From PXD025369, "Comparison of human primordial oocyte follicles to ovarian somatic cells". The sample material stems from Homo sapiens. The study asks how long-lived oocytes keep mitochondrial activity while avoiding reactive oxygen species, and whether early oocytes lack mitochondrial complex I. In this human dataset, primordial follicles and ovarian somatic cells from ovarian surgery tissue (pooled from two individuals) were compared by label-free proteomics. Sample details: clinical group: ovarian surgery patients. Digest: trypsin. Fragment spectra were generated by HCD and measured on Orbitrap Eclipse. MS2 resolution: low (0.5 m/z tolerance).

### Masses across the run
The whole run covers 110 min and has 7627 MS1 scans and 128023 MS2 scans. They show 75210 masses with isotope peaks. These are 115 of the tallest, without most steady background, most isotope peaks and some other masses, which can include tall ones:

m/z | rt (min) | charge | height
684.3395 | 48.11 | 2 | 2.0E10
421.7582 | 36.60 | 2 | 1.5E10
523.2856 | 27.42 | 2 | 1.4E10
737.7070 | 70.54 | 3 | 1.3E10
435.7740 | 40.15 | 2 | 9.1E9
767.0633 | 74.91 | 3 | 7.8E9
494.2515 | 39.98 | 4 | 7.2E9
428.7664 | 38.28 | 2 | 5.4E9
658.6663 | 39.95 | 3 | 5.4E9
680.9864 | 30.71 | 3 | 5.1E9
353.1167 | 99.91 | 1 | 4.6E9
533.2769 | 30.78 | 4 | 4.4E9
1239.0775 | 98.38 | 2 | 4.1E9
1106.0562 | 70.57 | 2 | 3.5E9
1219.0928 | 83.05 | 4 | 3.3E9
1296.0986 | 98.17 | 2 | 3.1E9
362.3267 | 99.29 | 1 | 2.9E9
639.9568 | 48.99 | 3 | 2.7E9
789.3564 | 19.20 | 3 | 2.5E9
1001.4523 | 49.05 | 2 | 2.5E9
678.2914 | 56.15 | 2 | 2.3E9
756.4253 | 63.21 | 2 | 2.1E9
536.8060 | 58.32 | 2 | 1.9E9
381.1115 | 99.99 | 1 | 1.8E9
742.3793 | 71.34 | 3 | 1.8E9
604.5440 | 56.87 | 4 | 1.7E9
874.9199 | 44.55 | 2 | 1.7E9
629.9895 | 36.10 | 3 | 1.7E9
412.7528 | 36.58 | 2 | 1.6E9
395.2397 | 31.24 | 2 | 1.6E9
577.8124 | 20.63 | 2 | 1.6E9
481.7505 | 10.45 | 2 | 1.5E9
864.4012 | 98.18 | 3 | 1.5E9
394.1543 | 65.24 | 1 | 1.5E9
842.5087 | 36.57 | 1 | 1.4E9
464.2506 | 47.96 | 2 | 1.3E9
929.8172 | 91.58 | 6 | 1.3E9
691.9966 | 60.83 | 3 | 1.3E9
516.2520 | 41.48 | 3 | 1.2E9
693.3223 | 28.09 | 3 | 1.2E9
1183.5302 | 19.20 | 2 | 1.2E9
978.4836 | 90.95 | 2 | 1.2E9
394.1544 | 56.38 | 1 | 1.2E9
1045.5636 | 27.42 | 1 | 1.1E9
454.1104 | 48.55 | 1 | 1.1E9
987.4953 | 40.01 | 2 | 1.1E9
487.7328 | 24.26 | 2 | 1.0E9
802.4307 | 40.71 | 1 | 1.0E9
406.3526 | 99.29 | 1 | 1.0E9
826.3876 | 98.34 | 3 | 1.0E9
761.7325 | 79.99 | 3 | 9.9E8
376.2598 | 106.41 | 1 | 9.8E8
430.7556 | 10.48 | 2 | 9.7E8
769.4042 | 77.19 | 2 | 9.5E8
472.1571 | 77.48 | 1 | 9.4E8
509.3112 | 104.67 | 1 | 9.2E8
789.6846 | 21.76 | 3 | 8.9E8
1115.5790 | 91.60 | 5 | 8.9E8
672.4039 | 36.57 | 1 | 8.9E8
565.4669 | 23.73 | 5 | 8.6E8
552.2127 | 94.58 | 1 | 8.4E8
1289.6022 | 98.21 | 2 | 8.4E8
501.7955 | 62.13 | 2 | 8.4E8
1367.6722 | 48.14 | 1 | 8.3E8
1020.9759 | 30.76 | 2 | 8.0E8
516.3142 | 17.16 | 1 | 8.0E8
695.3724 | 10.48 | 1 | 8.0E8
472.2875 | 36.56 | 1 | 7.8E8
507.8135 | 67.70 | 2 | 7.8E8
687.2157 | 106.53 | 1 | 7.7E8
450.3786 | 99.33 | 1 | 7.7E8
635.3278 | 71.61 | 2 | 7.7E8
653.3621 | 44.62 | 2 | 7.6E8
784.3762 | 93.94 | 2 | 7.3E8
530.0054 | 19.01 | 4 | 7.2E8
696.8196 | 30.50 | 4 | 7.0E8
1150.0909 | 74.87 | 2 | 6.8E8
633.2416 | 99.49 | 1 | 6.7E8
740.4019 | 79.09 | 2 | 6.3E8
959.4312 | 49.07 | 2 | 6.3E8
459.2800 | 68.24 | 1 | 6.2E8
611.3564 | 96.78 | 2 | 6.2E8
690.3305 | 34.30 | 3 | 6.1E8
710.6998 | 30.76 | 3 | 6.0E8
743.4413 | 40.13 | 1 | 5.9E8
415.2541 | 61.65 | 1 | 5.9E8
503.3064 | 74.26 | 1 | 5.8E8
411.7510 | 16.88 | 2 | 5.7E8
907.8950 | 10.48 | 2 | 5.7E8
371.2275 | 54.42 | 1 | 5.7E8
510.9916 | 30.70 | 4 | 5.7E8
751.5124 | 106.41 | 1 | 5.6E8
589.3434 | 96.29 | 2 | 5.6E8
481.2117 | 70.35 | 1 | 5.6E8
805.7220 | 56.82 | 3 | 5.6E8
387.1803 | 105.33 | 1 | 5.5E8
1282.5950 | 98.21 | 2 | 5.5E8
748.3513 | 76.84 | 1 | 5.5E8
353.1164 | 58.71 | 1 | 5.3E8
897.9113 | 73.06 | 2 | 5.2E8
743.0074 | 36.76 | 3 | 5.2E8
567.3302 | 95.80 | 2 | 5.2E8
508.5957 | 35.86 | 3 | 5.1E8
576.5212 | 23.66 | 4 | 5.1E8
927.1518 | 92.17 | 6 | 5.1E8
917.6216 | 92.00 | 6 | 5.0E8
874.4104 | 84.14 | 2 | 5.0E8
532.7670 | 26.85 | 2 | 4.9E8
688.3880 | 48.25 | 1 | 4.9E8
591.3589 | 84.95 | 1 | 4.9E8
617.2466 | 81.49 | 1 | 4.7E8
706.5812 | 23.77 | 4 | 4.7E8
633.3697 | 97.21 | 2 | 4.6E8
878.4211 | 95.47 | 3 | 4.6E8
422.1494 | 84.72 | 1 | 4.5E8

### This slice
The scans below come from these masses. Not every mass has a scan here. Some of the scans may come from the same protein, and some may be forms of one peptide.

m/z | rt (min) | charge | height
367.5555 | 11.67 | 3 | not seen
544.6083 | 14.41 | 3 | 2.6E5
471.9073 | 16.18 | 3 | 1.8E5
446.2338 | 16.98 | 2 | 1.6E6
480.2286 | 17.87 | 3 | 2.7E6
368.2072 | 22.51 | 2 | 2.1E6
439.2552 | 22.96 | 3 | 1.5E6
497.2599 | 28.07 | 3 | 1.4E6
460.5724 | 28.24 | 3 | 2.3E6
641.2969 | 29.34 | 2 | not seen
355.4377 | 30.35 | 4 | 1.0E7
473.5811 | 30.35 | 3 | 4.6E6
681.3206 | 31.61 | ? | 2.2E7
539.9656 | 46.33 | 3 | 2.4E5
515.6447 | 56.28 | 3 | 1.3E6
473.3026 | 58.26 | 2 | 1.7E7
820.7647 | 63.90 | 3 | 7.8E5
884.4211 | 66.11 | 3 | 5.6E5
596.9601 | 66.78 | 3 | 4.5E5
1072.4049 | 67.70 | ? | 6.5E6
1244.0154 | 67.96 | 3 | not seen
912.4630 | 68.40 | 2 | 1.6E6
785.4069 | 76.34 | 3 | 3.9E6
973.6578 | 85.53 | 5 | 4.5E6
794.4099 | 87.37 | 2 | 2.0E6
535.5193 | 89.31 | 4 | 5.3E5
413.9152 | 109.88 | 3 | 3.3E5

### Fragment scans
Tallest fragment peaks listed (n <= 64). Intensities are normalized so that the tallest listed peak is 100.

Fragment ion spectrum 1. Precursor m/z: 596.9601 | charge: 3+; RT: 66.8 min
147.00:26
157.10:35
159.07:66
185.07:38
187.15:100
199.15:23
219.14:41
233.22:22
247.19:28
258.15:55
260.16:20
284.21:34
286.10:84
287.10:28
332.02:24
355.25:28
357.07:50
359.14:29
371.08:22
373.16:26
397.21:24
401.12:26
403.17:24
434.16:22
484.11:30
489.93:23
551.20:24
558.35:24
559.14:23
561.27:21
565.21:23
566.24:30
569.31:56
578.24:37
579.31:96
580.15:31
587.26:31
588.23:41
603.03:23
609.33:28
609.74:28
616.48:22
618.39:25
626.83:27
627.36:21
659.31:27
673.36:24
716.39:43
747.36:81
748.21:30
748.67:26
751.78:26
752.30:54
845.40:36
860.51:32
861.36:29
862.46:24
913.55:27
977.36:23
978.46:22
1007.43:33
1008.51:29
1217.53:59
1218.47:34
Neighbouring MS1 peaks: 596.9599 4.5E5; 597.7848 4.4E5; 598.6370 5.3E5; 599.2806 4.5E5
Ion assignments: no ion series assigned
Candidate sequences: not identified

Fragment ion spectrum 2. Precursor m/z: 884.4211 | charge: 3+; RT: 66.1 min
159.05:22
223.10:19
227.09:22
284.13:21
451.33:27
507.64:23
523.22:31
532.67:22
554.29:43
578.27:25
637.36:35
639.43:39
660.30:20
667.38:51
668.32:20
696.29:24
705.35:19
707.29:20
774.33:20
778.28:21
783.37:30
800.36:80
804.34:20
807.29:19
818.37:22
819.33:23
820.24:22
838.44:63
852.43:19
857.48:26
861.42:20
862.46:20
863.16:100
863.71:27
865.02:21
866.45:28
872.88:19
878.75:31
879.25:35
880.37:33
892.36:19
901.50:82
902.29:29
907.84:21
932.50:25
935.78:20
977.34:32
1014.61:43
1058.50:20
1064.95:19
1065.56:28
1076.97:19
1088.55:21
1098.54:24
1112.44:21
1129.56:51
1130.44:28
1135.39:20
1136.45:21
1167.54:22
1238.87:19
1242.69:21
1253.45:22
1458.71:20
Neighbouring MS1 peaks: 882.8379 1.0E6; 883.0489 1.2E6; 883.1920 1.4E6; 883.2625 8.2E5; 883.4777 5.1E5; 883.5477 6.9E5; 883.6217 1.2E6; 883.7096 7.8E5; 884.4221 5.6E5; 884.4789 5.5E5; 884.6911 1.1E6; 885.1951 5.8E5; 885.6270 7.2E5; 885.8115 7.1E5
Ion assignments: y7++ at 451.33; y5 at 637.36; b12-H2O++ or a6 at 696.29; b12++ at 705.35; b6-NH3 at 707.29; y6-NH3 at 783.37; y6 at 800.36; b14++ at 819.33; b7 at 838.44; p-H2O+++ at 878.75; y7 at 901.50; y15++ at 907.84; y8 at 1014.61; y9 at 1129.56; y9 iso1 at 1130.44; y10 at 1242.69; y12 at 1458.71
Candidate sequences:
1. KPGM(+15.99)FFNPEESELDLTYGNRYK (secure)

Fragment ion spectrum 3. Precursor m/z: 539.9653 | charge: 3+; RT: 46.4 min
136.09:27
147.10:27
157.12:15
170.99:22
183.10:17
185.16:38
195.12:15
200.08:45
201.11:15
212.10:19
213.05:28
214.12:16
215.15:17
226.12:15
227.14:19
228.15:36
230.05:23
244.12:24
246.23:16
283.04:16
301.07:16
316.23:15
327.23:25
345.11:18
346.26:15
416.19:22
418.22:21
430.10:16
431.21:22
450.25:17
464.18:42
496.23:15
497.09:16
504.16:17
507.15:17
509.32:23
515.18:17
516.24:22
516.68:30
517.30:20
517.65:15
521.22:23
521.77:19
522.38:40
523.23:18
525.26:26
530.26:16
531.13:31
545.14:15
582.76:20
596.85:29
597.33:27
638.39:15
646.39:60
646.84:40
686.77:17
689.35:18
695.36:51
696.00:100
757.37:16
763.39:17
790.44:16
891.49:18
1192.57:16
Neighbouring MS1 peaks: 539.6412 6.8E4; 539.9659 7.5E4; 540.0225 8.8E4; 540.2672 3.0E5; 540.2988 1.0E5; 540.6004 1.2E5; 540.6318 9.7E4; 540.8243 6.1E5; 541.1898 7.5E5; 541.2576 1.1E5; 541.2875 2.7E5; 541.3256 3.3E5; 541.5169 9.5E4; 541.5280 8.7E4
Ion assignments: y1 at 147.10; a2 at 200.08; b2 at 228.15; y2 at 246.23; b3 at 327.23; y13+++ at 464.18; y4 at 515.18; y11++ at 596.85; y12++ at 646.39; b13++ or y13-H2O++ at 686.77; y6 at 689.35; y13++ at 696.00; y7 at 790.44; y8 at 891.49; y11 at 1192.57
Candidate sequences:
1. NLVVGDETTSSLRVK (secure)

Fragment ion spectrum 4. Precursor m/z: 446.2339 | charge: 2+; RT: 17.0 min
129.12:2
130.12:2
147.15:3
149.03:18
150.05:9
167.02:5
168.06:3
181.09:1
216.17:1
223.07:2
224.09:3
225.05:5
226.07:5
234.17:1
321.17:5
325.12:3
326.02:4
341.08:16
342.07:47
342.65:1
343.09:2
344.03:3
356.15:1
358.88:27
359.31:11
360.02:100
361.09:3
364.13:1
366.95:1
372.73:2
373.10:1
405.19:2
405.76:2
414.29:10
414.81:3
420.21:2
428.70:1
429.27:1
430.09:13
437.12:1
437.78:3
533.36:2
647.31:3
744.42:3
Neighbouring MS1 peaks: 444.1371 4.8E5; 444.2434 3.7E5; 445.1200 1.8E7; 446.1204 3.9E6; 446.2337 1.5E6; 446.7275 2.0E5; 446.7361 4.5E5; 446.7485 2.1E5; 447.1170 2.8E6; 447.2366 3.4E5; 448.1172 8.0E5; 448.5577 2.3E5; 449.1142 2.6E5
Ion assignments: y1 at 147.15; y2 at 234.17; y3 at 321.17; b3-H2O at 341.08; b3-NH3 at 342.07; b3 at 359.31; y7++ at 372.73; y6 at 647.31; y7 at 744.42
Candidate sequences:
1. M(+15.99)PNIVSSK (secure)

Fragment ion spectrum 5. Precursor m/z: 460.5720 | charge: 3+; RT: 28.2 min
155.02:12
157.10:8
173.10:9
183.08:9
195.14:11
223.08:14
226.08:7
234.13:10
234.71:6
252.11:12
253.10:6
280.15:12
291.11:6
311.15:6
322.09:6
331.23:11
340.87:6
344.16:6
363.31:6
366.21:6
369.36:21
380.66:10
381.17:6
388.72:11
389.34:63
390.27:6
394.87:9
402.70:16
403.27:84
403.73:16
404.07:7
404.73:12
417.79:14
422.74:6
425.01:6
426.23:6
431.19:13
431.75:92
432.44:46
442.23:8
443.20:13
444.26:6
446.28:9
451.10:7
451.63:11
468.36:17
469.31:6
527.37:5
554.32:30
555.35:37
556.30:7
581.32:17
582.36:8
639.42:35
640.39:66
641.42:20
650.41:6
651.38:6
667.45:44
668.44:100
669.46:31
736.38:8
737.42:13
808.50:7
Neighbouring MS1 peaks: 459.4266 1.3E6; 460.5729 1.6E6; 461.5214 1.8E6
Ion assignments: a2 at 173.10; b2-H2O at 183.08; y4++ at 234.71; b6++ at 322.09; y3 at 331.23; y6++ at 340.87; y7++ at 369.36; y12+++ at 417.79; y4 at 468.36; y4 iso1 at 469.31; y5 at 581.32; y5 iso1 at 582.36; y7 at 737.42; y8 at 808.50
Candidate sequences:
1. EAENQAGVLHVGR (secure)

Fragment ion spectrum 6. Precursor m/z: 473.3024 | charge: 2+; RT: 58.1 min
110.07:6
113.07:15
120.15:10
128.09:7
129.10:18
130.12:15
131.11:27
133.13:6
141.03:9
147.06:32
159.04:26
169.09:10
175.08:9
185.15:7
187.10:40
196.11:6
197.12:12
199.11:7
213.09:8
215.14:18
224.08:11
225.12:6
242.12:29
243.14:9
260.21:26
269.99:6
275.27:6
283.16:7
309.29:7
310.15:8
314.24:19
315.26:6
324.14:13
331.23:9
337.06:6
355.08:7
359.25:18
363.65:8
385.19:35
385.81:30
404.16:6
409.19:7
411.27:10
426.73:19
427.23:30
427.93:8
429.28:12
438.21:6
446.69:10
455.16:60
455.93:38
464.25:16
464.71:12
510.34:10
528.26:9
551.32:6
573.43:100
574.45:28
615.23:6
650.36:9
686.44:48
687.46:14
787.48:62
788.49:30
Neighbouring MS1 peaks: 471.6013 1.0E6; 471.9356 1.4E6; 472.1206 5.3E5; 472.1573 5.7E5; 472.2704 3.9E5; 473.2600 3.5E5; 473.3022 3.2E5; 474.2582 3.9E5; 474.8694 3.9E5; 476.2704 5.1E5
Ion assignments: y1-H2O at 129.10; a2 at 131.11; b2-H2O at 141.03; y1 at 147.06; b2 at 159.04; b3-H2O at 242.12; y2 or b3 at 260.21; y3 at 359.25; p-H2O++ at 464.25; y5 at 573.43; y5 iso1 at 574.45; y6 at 686.44; y6 iso1 at 687.46; y7 at 787.48; y7 iso1 at 788.49
Candidate sequences:
1. GTTITLVLK (secure)

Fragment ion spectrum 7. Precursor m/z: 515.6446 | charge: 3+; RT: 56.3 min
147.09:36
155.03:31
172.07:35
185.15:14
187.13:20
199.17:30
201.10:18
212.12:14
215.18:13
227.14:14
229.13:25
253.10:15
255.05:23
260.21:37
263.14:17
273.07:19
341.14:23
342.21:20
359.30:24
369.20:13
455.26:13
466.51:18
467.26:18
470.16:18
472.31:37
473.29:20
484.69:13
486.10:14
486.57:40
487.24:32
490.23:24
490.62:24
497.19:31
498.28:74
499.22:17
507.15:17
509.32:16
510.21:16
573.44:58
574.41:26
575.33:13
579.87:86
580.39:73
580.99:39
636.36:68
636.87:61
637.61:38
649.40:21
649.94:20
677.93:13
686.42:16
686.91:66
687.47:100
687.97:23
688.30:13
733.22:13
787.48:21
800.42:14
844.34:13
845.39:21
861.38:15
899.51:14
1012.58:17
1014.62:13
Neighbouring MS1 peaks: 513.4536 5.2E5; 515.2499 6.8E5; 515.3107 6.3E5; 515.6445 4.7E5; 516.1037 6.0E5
Ion assignments: y1 at 147.09; b2-NH3 at 155.03; b2 at 172.07; y2 at 260.21; b3 at 273.07; y3 at 359.30; b4-NH3 at 369.20; y4 at 472.31; b10++ at 486.57; p-H2O+++ at 509.32; y5 at 573.44; y5 iso1 at 574.41; y11++ at 579.87; y12++ at 636.36; y6 at 686.42; y13++ at 686.91; y7 at 787.48
Candidate sequences:
1. GNTLGRGTTITLVLK picked at isotope +1 (secure)

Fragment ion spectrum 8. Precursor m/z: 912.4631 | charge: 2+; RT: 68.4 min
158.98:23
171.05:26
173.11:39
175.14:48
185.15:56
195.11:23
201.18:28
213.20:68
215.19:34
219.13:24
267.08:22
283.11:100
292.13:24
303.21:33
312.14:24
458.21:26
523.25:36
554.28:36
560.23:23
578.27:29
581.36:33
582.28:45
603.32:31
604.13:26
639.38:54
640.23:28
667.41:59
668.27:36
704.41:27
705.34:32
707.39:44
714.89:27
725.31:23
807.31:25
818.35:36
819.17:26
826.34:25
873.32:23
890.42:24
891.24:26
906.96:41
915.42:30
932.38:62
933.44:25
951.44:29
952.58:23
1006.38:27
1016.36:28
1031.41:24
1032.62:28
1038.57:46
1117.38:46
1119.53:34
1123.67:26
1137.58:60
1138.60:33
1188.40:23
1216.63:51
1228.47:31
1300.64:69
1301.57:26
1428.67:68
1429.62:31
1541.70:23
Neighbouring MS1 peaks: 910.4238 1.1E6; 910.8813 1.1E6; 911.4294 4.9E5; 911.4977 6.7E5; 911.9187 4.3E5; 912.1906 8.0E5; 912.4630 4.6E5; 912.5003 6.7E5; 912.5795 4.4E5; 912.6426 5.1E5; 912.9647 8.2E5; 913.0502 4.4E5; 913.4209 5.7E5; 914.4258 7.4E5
Ion assignments: a2 at 185.15; b2-H2O at 195.11; b2 at 213.20; y2 at 283.11; b3 at 312.14; b14++ at 714.89; b8-H2O at 725.31; y7 at 873.32; b10 at 951.44; b11 at 1038.57; b12-H2O at 1119.53; b12 at 1137.58; b12 iso1 at 1138.60; b13 at 1300.64; b13 iso1 at 1301.57; b14 at 1428.67; b14 iso1 at 1429.62; b15 at 1541.70
Candidate sequences:
1. LVVTGSGEHASVYQITY (secure)

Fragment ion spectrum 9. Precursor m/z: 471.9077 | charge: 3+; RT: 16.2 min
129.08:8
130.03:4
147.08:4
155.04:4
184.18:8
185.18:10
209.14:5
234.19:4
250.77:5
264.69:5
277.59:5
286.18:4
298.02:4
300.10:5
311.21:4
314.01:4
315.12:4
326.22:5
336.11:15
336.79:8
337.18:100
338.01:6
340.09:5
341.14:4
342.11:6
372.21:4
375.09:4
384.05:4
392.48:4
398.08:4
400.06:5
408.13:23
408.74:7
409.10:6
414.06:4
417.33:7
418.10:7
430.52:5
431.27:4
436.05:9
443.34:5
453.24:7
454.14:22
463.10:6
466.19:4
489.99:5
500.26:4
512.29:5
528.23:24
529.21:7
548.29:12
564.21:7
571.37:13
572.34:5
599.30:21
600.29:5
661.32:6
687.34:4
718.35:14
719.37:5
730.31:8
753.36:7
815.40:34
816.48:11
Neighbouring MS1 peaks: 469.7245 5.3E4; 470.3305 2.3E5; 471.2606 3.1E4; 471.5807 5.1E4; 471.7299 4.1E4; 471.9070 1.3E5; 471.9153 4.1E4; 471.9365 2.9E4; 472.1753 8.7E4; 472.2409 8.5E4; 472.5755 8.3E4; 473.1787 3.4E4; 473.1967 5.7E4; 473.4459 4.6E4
Ion assignments: y1-H2O at 129.08; y1 at 147.08; y2 at 234.19; a3 at 372.21; y8++ at 408.13; b4 at 528.23; b4 iso1 at 529.21; y5 at 548.29; b5 at 599.30; b5 iso1 at 600.29; y6 at 661.32; y7 at 718.35; y7 iso1 at 719.37; b7 at 753.36; y8 at 815.40; y8 iso1 at 816.48
Candidate sequences:
1. DRQQAPGLGQESK (secure)

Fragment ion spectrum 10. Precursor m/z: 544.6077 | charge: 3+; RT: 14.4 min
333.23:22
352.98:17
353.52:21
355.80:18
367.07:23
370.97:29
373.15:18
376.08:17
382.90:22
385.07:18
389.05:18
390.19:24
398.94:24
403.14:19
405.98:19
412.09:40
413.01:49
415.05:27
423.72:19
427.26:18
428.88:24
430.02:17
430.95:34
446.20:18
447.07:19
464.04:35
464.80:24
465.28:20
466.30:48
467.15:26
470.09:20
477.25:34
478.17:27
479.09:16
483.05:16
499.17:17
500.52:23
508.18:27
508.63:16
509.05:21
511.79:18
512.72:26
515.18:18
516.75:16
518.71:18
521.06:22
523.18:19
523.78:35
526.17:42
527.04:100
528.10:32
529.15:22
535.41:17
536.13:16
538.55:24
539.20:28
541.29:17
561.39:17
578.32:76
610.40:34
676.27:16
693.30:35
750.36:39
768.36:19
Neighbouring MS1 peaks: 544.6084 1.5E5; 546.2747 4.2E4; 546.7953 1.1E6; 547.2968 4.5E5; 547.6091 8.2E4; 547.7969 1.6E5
Ion assignments: y3-NH3 at 373.15; y3 at 390.19; b4 at 466.30; y4 at 477.25; y10++ at 511.79; y5 at 578.32; b6 at 610.40; y6-NH3 at 676.27; y6 at 693.30; y7 at 750.36; b8 at 768.36
Candidate sequences:
1. RPVLSGTGNGDTSQSR (secure)

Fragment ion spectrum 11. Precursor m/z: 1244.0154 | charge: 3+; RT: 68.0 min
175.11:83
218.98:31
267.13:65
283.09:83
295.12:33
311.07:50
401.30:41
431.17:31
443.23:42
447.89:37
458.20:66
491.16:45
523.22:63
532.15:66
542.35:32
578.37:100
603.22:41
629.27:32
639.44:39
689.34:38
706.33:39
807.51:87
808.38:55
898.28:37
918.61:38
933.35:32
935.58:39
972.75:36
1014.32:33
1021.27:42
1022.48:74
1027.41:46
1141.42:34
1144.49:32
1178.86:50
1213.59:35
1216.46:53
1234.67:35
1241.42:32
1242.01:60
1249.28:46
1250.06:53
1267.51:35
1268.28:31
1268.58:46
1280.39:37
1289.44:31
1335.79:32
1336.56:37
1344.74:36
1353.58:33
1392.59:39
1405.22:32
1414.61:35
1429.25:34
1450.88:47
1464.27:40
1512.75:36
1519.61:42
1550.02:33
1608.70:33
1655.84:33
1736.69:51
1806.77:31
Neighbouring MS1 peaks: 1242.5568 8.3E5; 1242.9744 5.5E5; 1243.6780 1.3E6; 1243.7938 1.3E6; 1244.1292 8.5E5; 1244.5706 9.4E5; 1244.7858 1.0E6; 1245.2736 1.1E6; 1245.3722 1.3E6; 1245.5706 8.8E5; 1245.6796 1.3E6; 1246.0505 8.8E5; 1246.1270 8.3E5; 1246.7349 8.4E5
Ion assignments: y1 at 175.11; y4 at 431.17; b12++ at 639.44; y10 at 1027.41; b27++ at 1464.27
Candidate sequences:
1. GTFKYRISVGAPVYMAAVIEYLAAEILELAGNAAR picked at isotope +2 (outside chance)
2. ISNPWQSPSGTLPALRTSHGEVISVPHKIITHLR picked at isotope +1 (outside chance)
Another sequence also explains some of the peaks.

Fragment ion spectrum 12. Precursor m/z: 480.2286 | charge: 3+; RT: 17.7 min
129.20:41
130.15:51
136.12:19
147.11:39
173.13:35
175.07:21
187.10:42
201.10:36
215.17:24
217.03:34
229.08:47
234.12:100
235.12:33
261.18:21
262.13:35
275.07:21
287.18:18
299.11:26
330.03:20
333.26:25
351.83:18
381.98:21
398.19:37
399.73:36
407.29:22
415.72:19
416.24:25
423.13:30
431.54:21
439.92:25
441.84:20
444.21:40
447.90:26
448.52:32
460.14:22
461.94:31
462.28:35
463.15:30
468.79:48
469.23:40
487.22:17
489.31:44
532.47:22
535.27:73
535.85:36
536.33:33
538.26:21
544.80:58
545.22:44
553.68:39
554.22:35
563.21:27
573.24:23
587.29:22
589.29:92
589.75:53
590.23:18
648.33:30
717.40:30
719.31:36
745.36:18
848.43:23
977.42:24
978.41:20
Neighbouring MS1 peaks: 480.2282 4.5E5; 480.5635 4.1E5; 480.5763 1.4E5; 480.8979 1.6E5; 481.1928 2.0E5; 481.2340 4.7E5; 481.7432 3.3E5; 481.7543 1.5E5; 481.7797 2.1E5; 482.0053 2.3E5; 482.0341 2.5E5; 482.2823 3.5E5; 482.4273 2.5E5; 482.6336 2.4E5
Ion assignments: y1 at 147.11; a2 at 234.12; y2 at 261.18; b2 at 262.13; b3 at 333.26; b6-H2O++ or y6-NH3++ at 351.83; y3 at 398.19; y7-H2O++ at 415.72; b11+++ at 431.54; b4 at 462.28; y8++ at 489.31; y4 at 535.27; y9++ at 553.68; a5 at 563.21; b5-H2O at 573.24; y10++ at 589.29; y5 at 648.33; y6 at 719.31; y7 at 848.43; y8 at 977.42
Candidate sequences:
1. NFAEEEAIHHNK (secure)

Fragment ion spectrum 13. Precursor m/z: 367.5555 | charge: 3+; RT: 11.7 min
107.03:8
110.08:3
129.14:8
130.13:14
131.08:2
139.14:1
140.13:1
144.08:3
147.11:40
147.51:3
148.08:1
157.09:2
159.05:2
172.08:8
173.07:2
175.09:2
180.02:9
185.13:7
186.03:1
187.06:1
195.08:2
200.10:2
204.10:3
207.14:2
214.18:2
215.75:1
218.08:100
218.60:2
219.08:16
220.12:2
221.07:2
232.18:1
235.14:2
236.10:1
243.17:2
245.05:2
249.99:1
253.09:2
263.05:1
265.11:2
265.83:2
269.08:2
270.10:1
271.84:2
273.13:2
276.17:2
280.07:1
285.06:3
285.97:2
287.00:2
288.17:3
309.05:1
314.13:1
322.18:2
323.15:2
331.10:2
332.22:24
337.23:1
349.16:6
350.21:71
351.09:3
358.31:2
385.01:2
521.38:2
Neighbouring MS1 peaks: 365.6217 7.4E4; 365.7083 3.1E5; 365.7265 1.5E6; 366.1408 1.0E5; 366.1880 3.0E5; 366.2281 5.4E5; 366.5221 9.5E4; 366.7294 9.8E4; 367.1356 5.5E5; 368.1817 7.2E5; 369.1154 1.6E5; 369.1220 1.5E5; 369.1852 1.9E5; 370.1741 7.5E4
Ion assignments: y1-NH3 at 130.13; y1 at 147.11; b3 or b6++ at 332.22; y5++ at 350.21
Candidate sequences:
1. FALALFKYK (uncertain)

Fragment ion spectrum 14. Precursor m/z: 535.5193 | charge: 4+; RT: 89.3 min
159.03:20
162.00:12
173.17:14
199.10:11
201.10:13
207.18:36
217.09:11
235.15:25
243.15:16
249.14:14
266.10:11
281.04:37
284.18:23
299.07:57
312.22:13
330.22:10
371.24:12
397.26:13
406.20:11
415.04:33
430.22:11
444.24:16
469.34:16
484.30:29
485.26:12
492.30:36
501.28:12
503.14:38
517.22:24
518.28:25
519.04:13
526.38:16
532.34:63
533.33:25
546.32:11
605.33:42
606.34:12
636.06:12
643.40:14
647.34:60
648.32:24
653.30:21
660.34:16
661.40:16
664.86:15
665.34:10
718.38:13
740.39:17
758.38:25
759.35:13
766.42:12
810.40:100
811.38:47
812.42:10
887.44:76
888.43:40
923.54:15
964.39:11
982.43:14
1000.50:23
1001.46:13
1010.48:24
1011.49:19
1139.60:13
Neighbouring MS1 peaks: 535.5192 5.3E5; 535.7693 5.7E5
Ion assignments: y3++ at 199.10; a2 at 207.18; b2-H2O at 217.09; b2 at 235.15; y2 at 284.18; y3 at 397.26; b8++ at 444.24; b4 at 469.34; y4 at 484.30; y4 iso1 at 485.26; y5 at 647.34; y5 iso1 at 648.32; b12++ or b17+++ at 665.34; b7-H2O at 740.39; b7 at 758.38; b7 iso1 at 759.35; y6 at 810.40; y6 iso1 at 811.38; b8 at 887.44; b8 iso1 at 888.43; y7 at 923.54; b9 at 1000.50; b9 iso1 at 1001.46; y8 at 1010.48; y8 iso1 at 1011.49; y9 at 1139.60
Candidate sequences:
1. FSPHFAAELESIYYSLHK (secure)

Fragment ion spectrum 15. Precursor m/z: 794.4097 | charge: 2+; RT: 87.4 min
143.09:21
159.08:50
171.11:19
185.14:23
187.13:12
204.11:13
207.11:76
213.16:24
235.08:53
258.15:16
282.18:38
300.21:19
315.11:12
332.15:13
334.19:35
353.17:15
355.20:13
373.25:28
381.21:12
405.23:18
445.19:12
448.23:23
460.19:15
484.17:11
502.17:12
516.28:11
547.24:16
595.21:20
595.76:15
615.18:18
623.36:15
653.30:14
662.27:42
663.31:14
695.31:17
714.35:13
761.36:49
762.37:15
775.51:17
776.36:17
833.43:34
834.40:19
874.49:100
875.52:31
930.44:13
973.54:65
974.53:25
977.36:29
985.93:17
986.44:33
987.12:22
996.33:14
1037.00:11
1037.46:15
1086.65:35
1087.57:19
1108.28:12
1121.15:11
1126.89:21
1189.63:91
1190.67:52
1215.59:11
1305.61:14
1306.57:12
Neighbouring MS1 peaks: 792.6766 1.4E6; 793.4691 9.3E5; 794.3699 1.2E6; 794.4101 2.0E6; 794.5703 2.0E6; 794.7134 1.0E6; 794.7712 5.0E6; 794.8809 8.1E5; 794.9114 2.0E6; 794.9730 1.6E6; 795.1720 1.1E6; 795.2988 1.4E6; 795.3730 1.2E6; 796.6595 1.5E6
Ion assignments: a2 at 143.09; b2 at 171.11; y2-NH3 at 187.13; y2 at 204.11; b3 at 258.15; b4-H2O at 355.20; b4 at 373.25; y7++ at 381.21; y4 at 448.23; b5-H2O at 484.17; b5 at 502.17; y5 at 547.24; b6 at 615.18; y6 at 662.27; y6 iso1 at 663.31; b7 at 714.35; y7 at 761.36; y7 iso1 at 762.37; y8 at 874.49; y8 iso1 at 875.52; y9 at 973.54; y9 iso1 at 974.53; y10 at 1086.65; y10 iso1 at 1087.57; y11 at 1215.59
Candidate sequences:
1. GLSDELVLVDVDEGK (secure)

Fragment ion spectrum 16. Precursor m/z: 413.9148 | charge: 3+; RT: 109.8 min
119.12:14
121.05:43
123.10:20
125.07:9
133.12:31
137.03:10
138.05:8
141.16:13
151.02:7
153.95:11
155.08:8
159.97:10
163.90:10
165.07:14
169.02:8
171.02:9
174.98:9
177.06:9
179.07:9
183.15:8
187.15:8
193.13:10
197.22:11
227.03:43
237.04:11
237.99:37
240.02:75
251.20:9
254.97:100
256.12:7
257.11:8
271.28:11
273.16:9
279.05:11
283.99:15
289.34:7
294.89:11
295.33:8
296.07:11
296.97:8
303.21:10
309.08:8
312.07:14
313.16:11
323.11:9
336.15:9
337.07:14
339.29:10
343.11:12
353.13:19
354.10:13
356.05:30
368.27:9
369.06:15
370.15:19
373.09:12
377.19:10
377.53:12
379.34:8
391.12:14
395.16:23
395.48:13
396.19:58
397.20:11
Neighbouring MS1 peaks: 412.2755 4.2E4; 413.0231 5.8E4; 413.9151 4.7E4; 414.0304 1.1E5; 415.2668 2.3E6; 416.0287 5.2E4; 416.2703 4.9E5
Ion assignments: no ion series assigned
Candidate sequences: none found

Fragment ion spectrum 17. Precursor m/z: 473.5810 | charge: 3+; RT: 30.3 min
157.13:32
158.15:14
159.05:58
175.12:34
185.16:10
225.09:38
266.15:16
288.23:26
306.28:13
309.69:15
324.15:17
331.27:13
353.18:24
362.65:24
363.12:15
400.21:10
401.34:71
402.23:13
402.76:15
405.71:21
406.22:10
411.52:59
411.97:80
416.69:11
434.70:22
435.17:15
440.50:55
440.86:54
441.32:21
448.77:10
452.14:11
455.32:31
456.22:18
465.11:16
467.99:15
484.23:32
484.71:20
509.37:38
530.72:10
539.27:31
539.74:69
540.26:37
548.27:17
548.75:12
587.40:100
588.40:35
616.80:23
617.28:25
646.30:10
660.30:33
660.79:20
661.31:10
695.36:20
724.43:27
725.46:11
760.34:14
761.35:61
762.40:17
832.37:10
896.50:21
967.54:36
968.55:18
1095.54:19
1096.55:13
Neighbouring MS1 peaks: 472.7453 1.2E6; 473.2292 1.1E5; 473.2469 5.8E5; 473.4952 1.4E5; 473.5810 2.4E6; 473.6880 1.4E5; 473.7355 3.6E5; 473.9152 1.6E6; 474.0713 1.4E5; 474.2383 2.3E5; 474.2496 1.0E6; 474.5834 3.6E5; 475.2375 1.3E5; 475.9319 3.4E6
Ion assignments: y1-H2O at 157.13; imm(W) at 159.05; y1 at 175.12; y2 at 288.23; b3-H2O at 306.28; b3 at 324.15; y3 at 401.34; y3 iso1 at 402.23; b8++ at 416.69; b4-NH3 at 435.17; y11+++ at 440.86; y7++ at 448.77; b4 at 452.14; y8++ at 484.23; y9++ at 548.27; y4 at 587.40; y4 iso1 at 588.40; y10++ at 616.80; y11++ at 660.30; b7 at 695.36; y5 at 724.43; y5 iso1 at 725.46; b8 at 832.37; y7 at 896.50; y8 at 967.54; y8 iso1 at 968.55; y9 at 1095.54; y9 iso1 at 1096.55
Candidate sequences:
1. VSHQAGDHWLIR (secure)

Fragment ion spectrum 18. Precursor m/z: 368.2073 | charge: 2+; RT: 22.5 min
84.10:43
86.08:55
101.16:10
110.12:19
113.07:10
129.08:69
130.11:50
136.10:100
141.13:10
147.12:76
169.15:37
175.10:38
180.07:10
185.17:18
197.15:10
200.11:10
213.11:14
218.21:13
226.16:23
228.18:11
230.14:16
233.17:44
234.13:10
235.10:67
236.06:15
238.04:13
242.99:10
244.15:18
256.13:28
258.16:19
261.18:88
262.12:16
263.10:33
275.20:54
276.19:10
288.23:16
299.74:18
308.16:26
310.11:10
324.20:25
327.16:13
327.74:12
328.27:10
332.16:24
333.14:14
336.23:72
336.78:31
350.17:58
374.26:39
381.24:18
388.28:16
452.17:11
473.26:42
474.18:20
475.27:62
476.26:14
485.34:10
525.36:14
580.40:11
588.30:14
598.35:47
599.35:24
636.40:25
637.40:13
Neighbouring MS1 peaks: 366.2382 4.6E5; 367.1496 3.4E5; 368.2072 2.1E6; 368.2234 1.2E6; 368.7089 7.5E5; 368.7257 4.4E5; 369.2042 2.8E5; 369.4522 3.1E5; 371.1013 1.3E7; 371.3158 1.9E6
Ion assignments: imm(L/I) at 86.08; y1-H2O at 129.08; y1 at 147.12; a2 at 233.17; y3-NH3 or b2-NH3 at 244.15; y3 or b2 at 261.18; b3 at 374.26; y5 at 475.27; y5 iso1 at 476.26; y6 at 588.30
Candidate sequences:
1. M(+15.99)LLTGGK (probable)

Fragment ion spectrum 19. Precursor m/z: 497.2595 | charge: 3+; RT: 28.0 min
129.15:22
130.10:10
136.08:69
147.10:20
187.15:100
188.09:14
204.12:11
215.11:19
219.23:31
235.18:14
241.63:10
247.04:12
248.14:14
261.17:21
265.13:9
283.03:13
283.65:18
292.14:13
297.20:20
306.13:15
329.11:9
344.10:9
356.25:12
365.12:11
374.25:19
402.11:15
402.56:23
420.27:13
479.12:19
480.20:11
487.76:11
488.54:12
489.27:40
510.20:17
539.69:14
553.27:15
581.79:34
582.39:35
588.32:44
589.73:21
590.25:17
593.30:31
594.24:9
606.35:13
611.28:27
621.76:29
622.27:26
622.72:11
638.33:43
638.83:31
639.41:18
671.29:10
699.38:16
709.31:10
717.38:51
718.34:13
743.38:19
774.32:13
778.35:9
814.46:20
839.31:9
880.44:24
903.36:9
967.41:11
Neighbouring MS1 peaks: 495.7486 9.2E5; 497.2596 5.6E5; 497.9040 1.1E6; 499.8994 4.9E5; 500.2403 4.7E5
Ion assignments: y1-H2O at 129.15; imm(Y) at 136.08; y1 at 147.10; a2 at 187.15; b2 at 215.11; y2 at 248.14; b7++ at 374.25; y4 at 420.27; y10++ at 553.27; y11++ at 581.79; y6 at 606.35; b12++ at 621.76; y12++ at 638.33; y7 at 743.38; y8 at 814.46
Candidate sequences:
1. TIIGYQAHADTATK (secure)

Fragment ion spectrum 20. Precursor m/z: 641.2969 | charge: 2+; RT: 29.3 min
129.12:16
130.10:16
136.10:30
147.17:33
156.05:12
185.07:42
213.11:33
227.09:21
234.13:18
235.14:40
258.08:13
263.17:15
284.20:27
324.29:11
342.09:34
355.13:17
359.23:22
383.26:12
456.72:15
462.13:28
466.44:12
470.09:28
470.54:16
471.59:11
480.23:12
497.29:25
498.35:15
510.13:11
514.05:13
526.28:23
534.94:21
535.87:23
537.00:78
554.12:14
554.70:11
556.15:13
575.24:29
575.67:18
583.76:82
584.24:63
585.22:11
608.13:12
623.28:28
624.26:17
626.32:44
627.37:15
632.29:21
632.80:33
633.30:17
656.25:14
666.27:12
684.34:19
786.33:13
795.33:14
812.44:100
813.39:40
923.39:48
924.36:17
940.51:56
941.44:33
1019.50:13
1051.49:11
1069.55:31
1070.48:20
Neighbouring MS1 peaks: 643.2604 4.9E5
Ion assignments: y1-H2O at 129.12; y1-NH3 at 130.10; y1 at 147.17; a2 at 185.07; b2 at 213.11; y2 at 284.20; b3 at 342.09; y3 at 383.26; b4 at 470.09; y4 at 497.29; y9++ at 583.76; y5 at 626.32; y5 iso1 at 627.37; p-H2O++ at 632.29; b5 at 656.25; y6 at 812.44; y6 iso1 at 813.39; y7 at 940.51; y7 iso1 at 941.44; y8-H2O at 1051.49; y8 at 1069.55; y8 iso1 at 1070.48
Candidate sequences:
1. DPEQWENVHK (secure)

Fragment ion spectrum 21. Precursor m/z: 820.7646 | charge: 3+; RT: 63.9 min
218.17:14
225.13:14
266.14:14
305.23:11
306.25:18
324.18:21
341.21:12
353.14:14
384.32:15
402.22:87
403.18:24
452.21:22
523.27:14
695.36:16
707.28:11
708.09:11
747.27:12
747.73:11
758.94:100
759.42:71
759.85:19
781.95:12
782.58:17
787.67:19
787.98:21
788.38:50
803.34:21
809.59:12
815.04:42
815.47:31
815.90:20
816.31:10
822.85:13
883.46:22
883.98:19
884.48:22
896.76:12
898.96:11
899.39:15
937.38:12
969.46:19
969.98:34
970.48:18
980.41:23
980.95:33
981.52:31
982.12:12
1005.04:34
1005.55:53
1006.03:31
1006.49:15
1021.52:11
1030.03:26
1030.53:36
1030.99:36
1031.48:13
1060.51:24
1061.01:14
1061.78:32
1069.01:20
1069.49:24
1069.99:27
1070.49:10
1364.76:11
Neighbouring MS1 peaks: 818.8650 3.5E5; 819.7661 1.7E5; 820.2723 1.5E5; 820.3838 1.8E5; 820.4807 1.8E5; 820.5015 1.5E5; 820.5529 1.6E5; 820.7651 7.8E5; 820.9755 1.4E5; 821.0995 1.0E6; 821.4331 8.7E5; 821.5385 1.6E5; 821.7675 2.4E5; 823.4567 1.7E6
Compared with scan 17, this peptide measures about 1041.55 Da heavier. Recurring here: that scan's b3, b4 and b7. Shifted by that mass, divided by the ion's charge: scan 17's y7++ to 969.98 (y17++ here), y8++ to 1005.04 (y18++ here), y9++ to 1069.01 (y19++ here), y11+++ to 787.98 (y21+++ here).
Ion assignments: y2 at 218.17; y3 at 305.23; b3 at 324.18; y4 at 402.22; y4 iso1 at 403.18; b4 at 452.21; b5 at 523.27; b7 at 695.36; y20+++ at 758.94; y21+++ at 787.98; y15++ at 883.46; b16++ at 899.39; y17++ at 969.98; b17++ at 980.95; y18++ at 1005.04; b18++ at 1030.53; y10 at 1060.51; y19++ at 1069.01
Candidate sequences:
1. VSHQAGDHWLIRGPLEYVPSAK (secure)

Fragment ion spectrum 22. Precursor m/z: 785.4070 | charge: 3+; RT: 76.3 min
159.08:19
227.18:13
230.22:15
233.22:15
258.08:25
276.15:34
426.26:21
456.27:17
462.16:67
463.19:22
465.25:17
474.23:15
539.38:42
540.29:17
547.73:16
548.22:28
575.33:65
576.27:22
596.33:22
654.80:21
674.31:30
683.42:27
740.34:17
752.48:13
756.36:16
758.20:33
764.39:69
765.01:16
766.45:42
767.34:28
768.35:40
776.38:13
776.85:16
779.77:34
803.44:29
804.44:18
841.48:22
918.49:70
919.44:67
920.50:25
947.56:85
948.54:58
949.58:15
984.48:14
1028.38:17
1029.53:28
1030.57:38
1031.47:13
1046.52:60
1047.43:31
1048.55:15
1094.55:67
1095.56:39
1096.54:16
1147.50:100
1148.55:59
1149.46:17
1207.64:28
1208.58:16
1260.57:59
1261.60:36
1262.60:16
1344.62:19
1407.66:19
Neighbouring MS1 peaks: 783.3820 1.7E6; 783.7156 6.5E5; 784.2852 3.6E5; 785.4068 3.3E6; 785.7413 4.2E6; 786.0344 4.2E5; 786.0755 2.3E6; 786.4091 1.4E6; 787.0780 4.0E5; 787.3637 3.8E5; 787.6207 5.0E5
Ion assignments: imm(W) at 159.08; y2-H2O at 258.08; y2 at 276.15; b4 at 426.26; y3 at 462.16; y3 iso1 at 463.19; b9++ at 474.23; b5 at 539.38; b5 iso1 at 540.29; b10++ at 548.22; y4 at 575.33; y4 iso1 at 576.27; b6 at 596.33; b12++ at 654.80; y5 at 674.31; b7 at 683.42; y19+++ at 752.48; b8-H2O at 766.45; b14++ at 776.38; p-H2O+++ at 779.77; y6 at 803.44; y6 iso1 at 804.44; y7 at 918.49; b9 at 947.56; b9 iso1 at 948.54; y8-NH3 at 1029.53; y8 at 1046.52; y8 iso1 at 1047.43; b10 at 1094.55; b10 iso1 at 1095.56; y9 at 1147.50; y9 iso1 at 1148.55; b11 at 1207.64; b11 iso1 at 1208.58; y10 at 1260.57; y10 iso1 at 1261.60; y11 at 1407.66
Candidate sequences:
1. VRAVIGSTYM(+15.99)LTQDEVLWEK (secure)

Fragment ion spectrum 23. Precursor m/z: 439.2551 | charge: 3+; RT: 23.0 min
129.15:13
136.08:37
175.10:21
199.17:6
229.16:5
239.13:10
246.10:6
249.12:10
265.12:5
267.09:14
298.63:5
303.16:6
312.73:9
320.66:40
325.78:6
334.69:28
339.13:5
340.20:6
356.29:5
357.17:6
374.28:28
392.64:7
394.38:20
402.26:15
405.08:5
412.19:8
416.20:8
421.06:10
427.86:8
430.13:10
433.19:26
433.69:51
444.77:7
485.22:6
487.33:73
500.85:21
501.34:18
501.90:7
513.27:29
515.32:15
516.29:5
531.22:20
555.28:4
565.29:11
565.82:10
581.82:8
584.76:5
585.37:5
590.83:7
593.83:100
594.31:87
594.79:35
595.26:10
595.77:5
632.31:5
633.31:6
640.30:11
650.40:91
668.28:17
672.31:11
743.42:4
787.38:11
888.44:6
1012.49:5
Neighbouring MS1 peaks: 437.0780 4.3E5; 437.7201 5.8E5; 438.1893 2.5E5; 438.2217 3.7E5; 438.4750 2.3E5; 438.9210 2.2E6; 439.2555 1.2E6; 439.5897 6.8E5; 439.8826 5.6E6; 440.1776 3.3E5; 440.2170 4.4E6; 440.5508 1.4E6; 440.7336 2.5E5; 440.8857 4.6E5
Ion assignments: y1 at 175.10; y2 at 303.16; y3 at 402.26; b4 at 416.20; p-H2O+++ at 433.19; y8++ at 500.85; y4 at 515.32; y4 iso1 at 516.29; b5-NH3 at 555.28; y9++ at 565.29; y10++ at 593.83; y6 at 743.42; b9 at 1012.49
Candidate sequences:
1. KGETRLDLVQR picked at isotope +1 (secure)

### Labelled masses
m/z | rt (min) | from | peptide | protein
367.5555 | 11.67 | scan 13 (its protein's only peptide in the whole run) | FALALFKYK (only a guess) | TBC1D2B, if the peptide is right (rests on one peptide)
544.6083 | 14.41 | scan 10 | RPVLSGTGNGDTSQSR | DDX4
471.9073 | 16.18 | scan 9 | DRQQAPGLGQESK | TLE6
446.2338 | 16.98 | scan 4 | M(+15.99)PNIVSSK | LDHAL6A
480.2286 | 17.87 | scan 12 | NFAEEEAIHHNK | LDHAL6A
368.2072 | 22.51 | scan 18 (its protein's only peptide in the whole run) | M(+15.99)LLTGGK | TANC2 (rests on one peptide)
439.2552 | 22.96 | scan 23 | KGETRLDLVQR picked at isotope +1 | LDHAL6A
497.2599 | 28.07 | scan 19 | TIIGYQAHADTATK | EIF4E1B
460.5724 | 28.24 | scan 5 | EAENQAGVLHVGR | EIF4E1B
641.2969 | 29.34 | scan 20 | DPEQWENVHK | LDHAL6A
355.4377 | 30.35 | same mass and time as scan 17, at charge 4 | VSHQAGDHWLIR | MVP
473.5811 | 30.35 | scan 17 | VSHQAGDHWLIR | MVP
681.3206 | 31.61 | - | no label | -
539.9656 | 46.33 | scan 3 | NLVVGDETTSSLRVK | COL14A1
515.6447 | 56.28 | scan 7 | GNTLGRGTTITLVLK picked at isotope +1 | HSP90B1
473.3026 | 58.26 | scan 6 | GTTITLVLK | HSP90B1
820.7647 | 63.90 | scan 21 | VSHQAGDHWLIRGPLEYVPSAK | MVP
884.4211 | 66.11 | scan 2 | KPGM(+15.99)FFNPEESELDLTYGNRYK | G6PD
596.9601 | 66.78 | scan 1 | no label | -
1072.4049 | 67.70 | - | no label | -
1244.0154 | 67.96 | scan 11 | GTFKYRISVGAPVYMAAVIEYLAAEILELAGNAAR picked at isotope +2 (only a guess) | MACROH2A2, if the peptide is right
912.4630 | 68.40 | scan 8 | LVVTGSGEHASVYQITY | TLE6
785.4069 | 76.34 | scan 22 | VRAVIGSTYM(+15.99)LTQDEVLWEK | MVP
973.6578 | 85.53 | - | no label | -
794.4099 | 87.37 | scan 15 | GLSDELVLVDVDEGK | LDHAL6A
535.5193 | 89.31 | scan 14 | FSPHFAAELESIYYSLHK | TLE6
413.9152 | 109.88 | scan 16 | no label | -

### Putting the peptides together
- Scans 4, 12, 15, 20 and 23: 5 peptides of L-lactate dehydrogenase A-like 6A (LDHAL6A, Q6ZMR3). These scans cover residues 11-22, 43-57, 74-81, 102-112 and 223-232 of its 332 residues.
- Scans 5 and 19: 2 peptides of Eukaryotic translation initiation factor 4E type 1B (EIF4E1B, A6NMX2). These scans cover residues 194-206 and 218-231 of its 242 residues.
- Scans 6 and 7: 2 peptides of Endoplasmin (HSP90B1, P14625). These scans cover residues 238-252 of its 803 residues.
- Scans 8, 9 and 14: 3 peptides of Transducin-like enhancer protein 6 (TLE6, Q9H808). These scans cover residues 46-63, 179-191 and 556-572 of its 572 residues.
- Scans 17, 21 and 22: 3 peptides of Major vault protein (MVP, Q14764). These scans cover residues 349-370 and 398-417 of its 893 residues.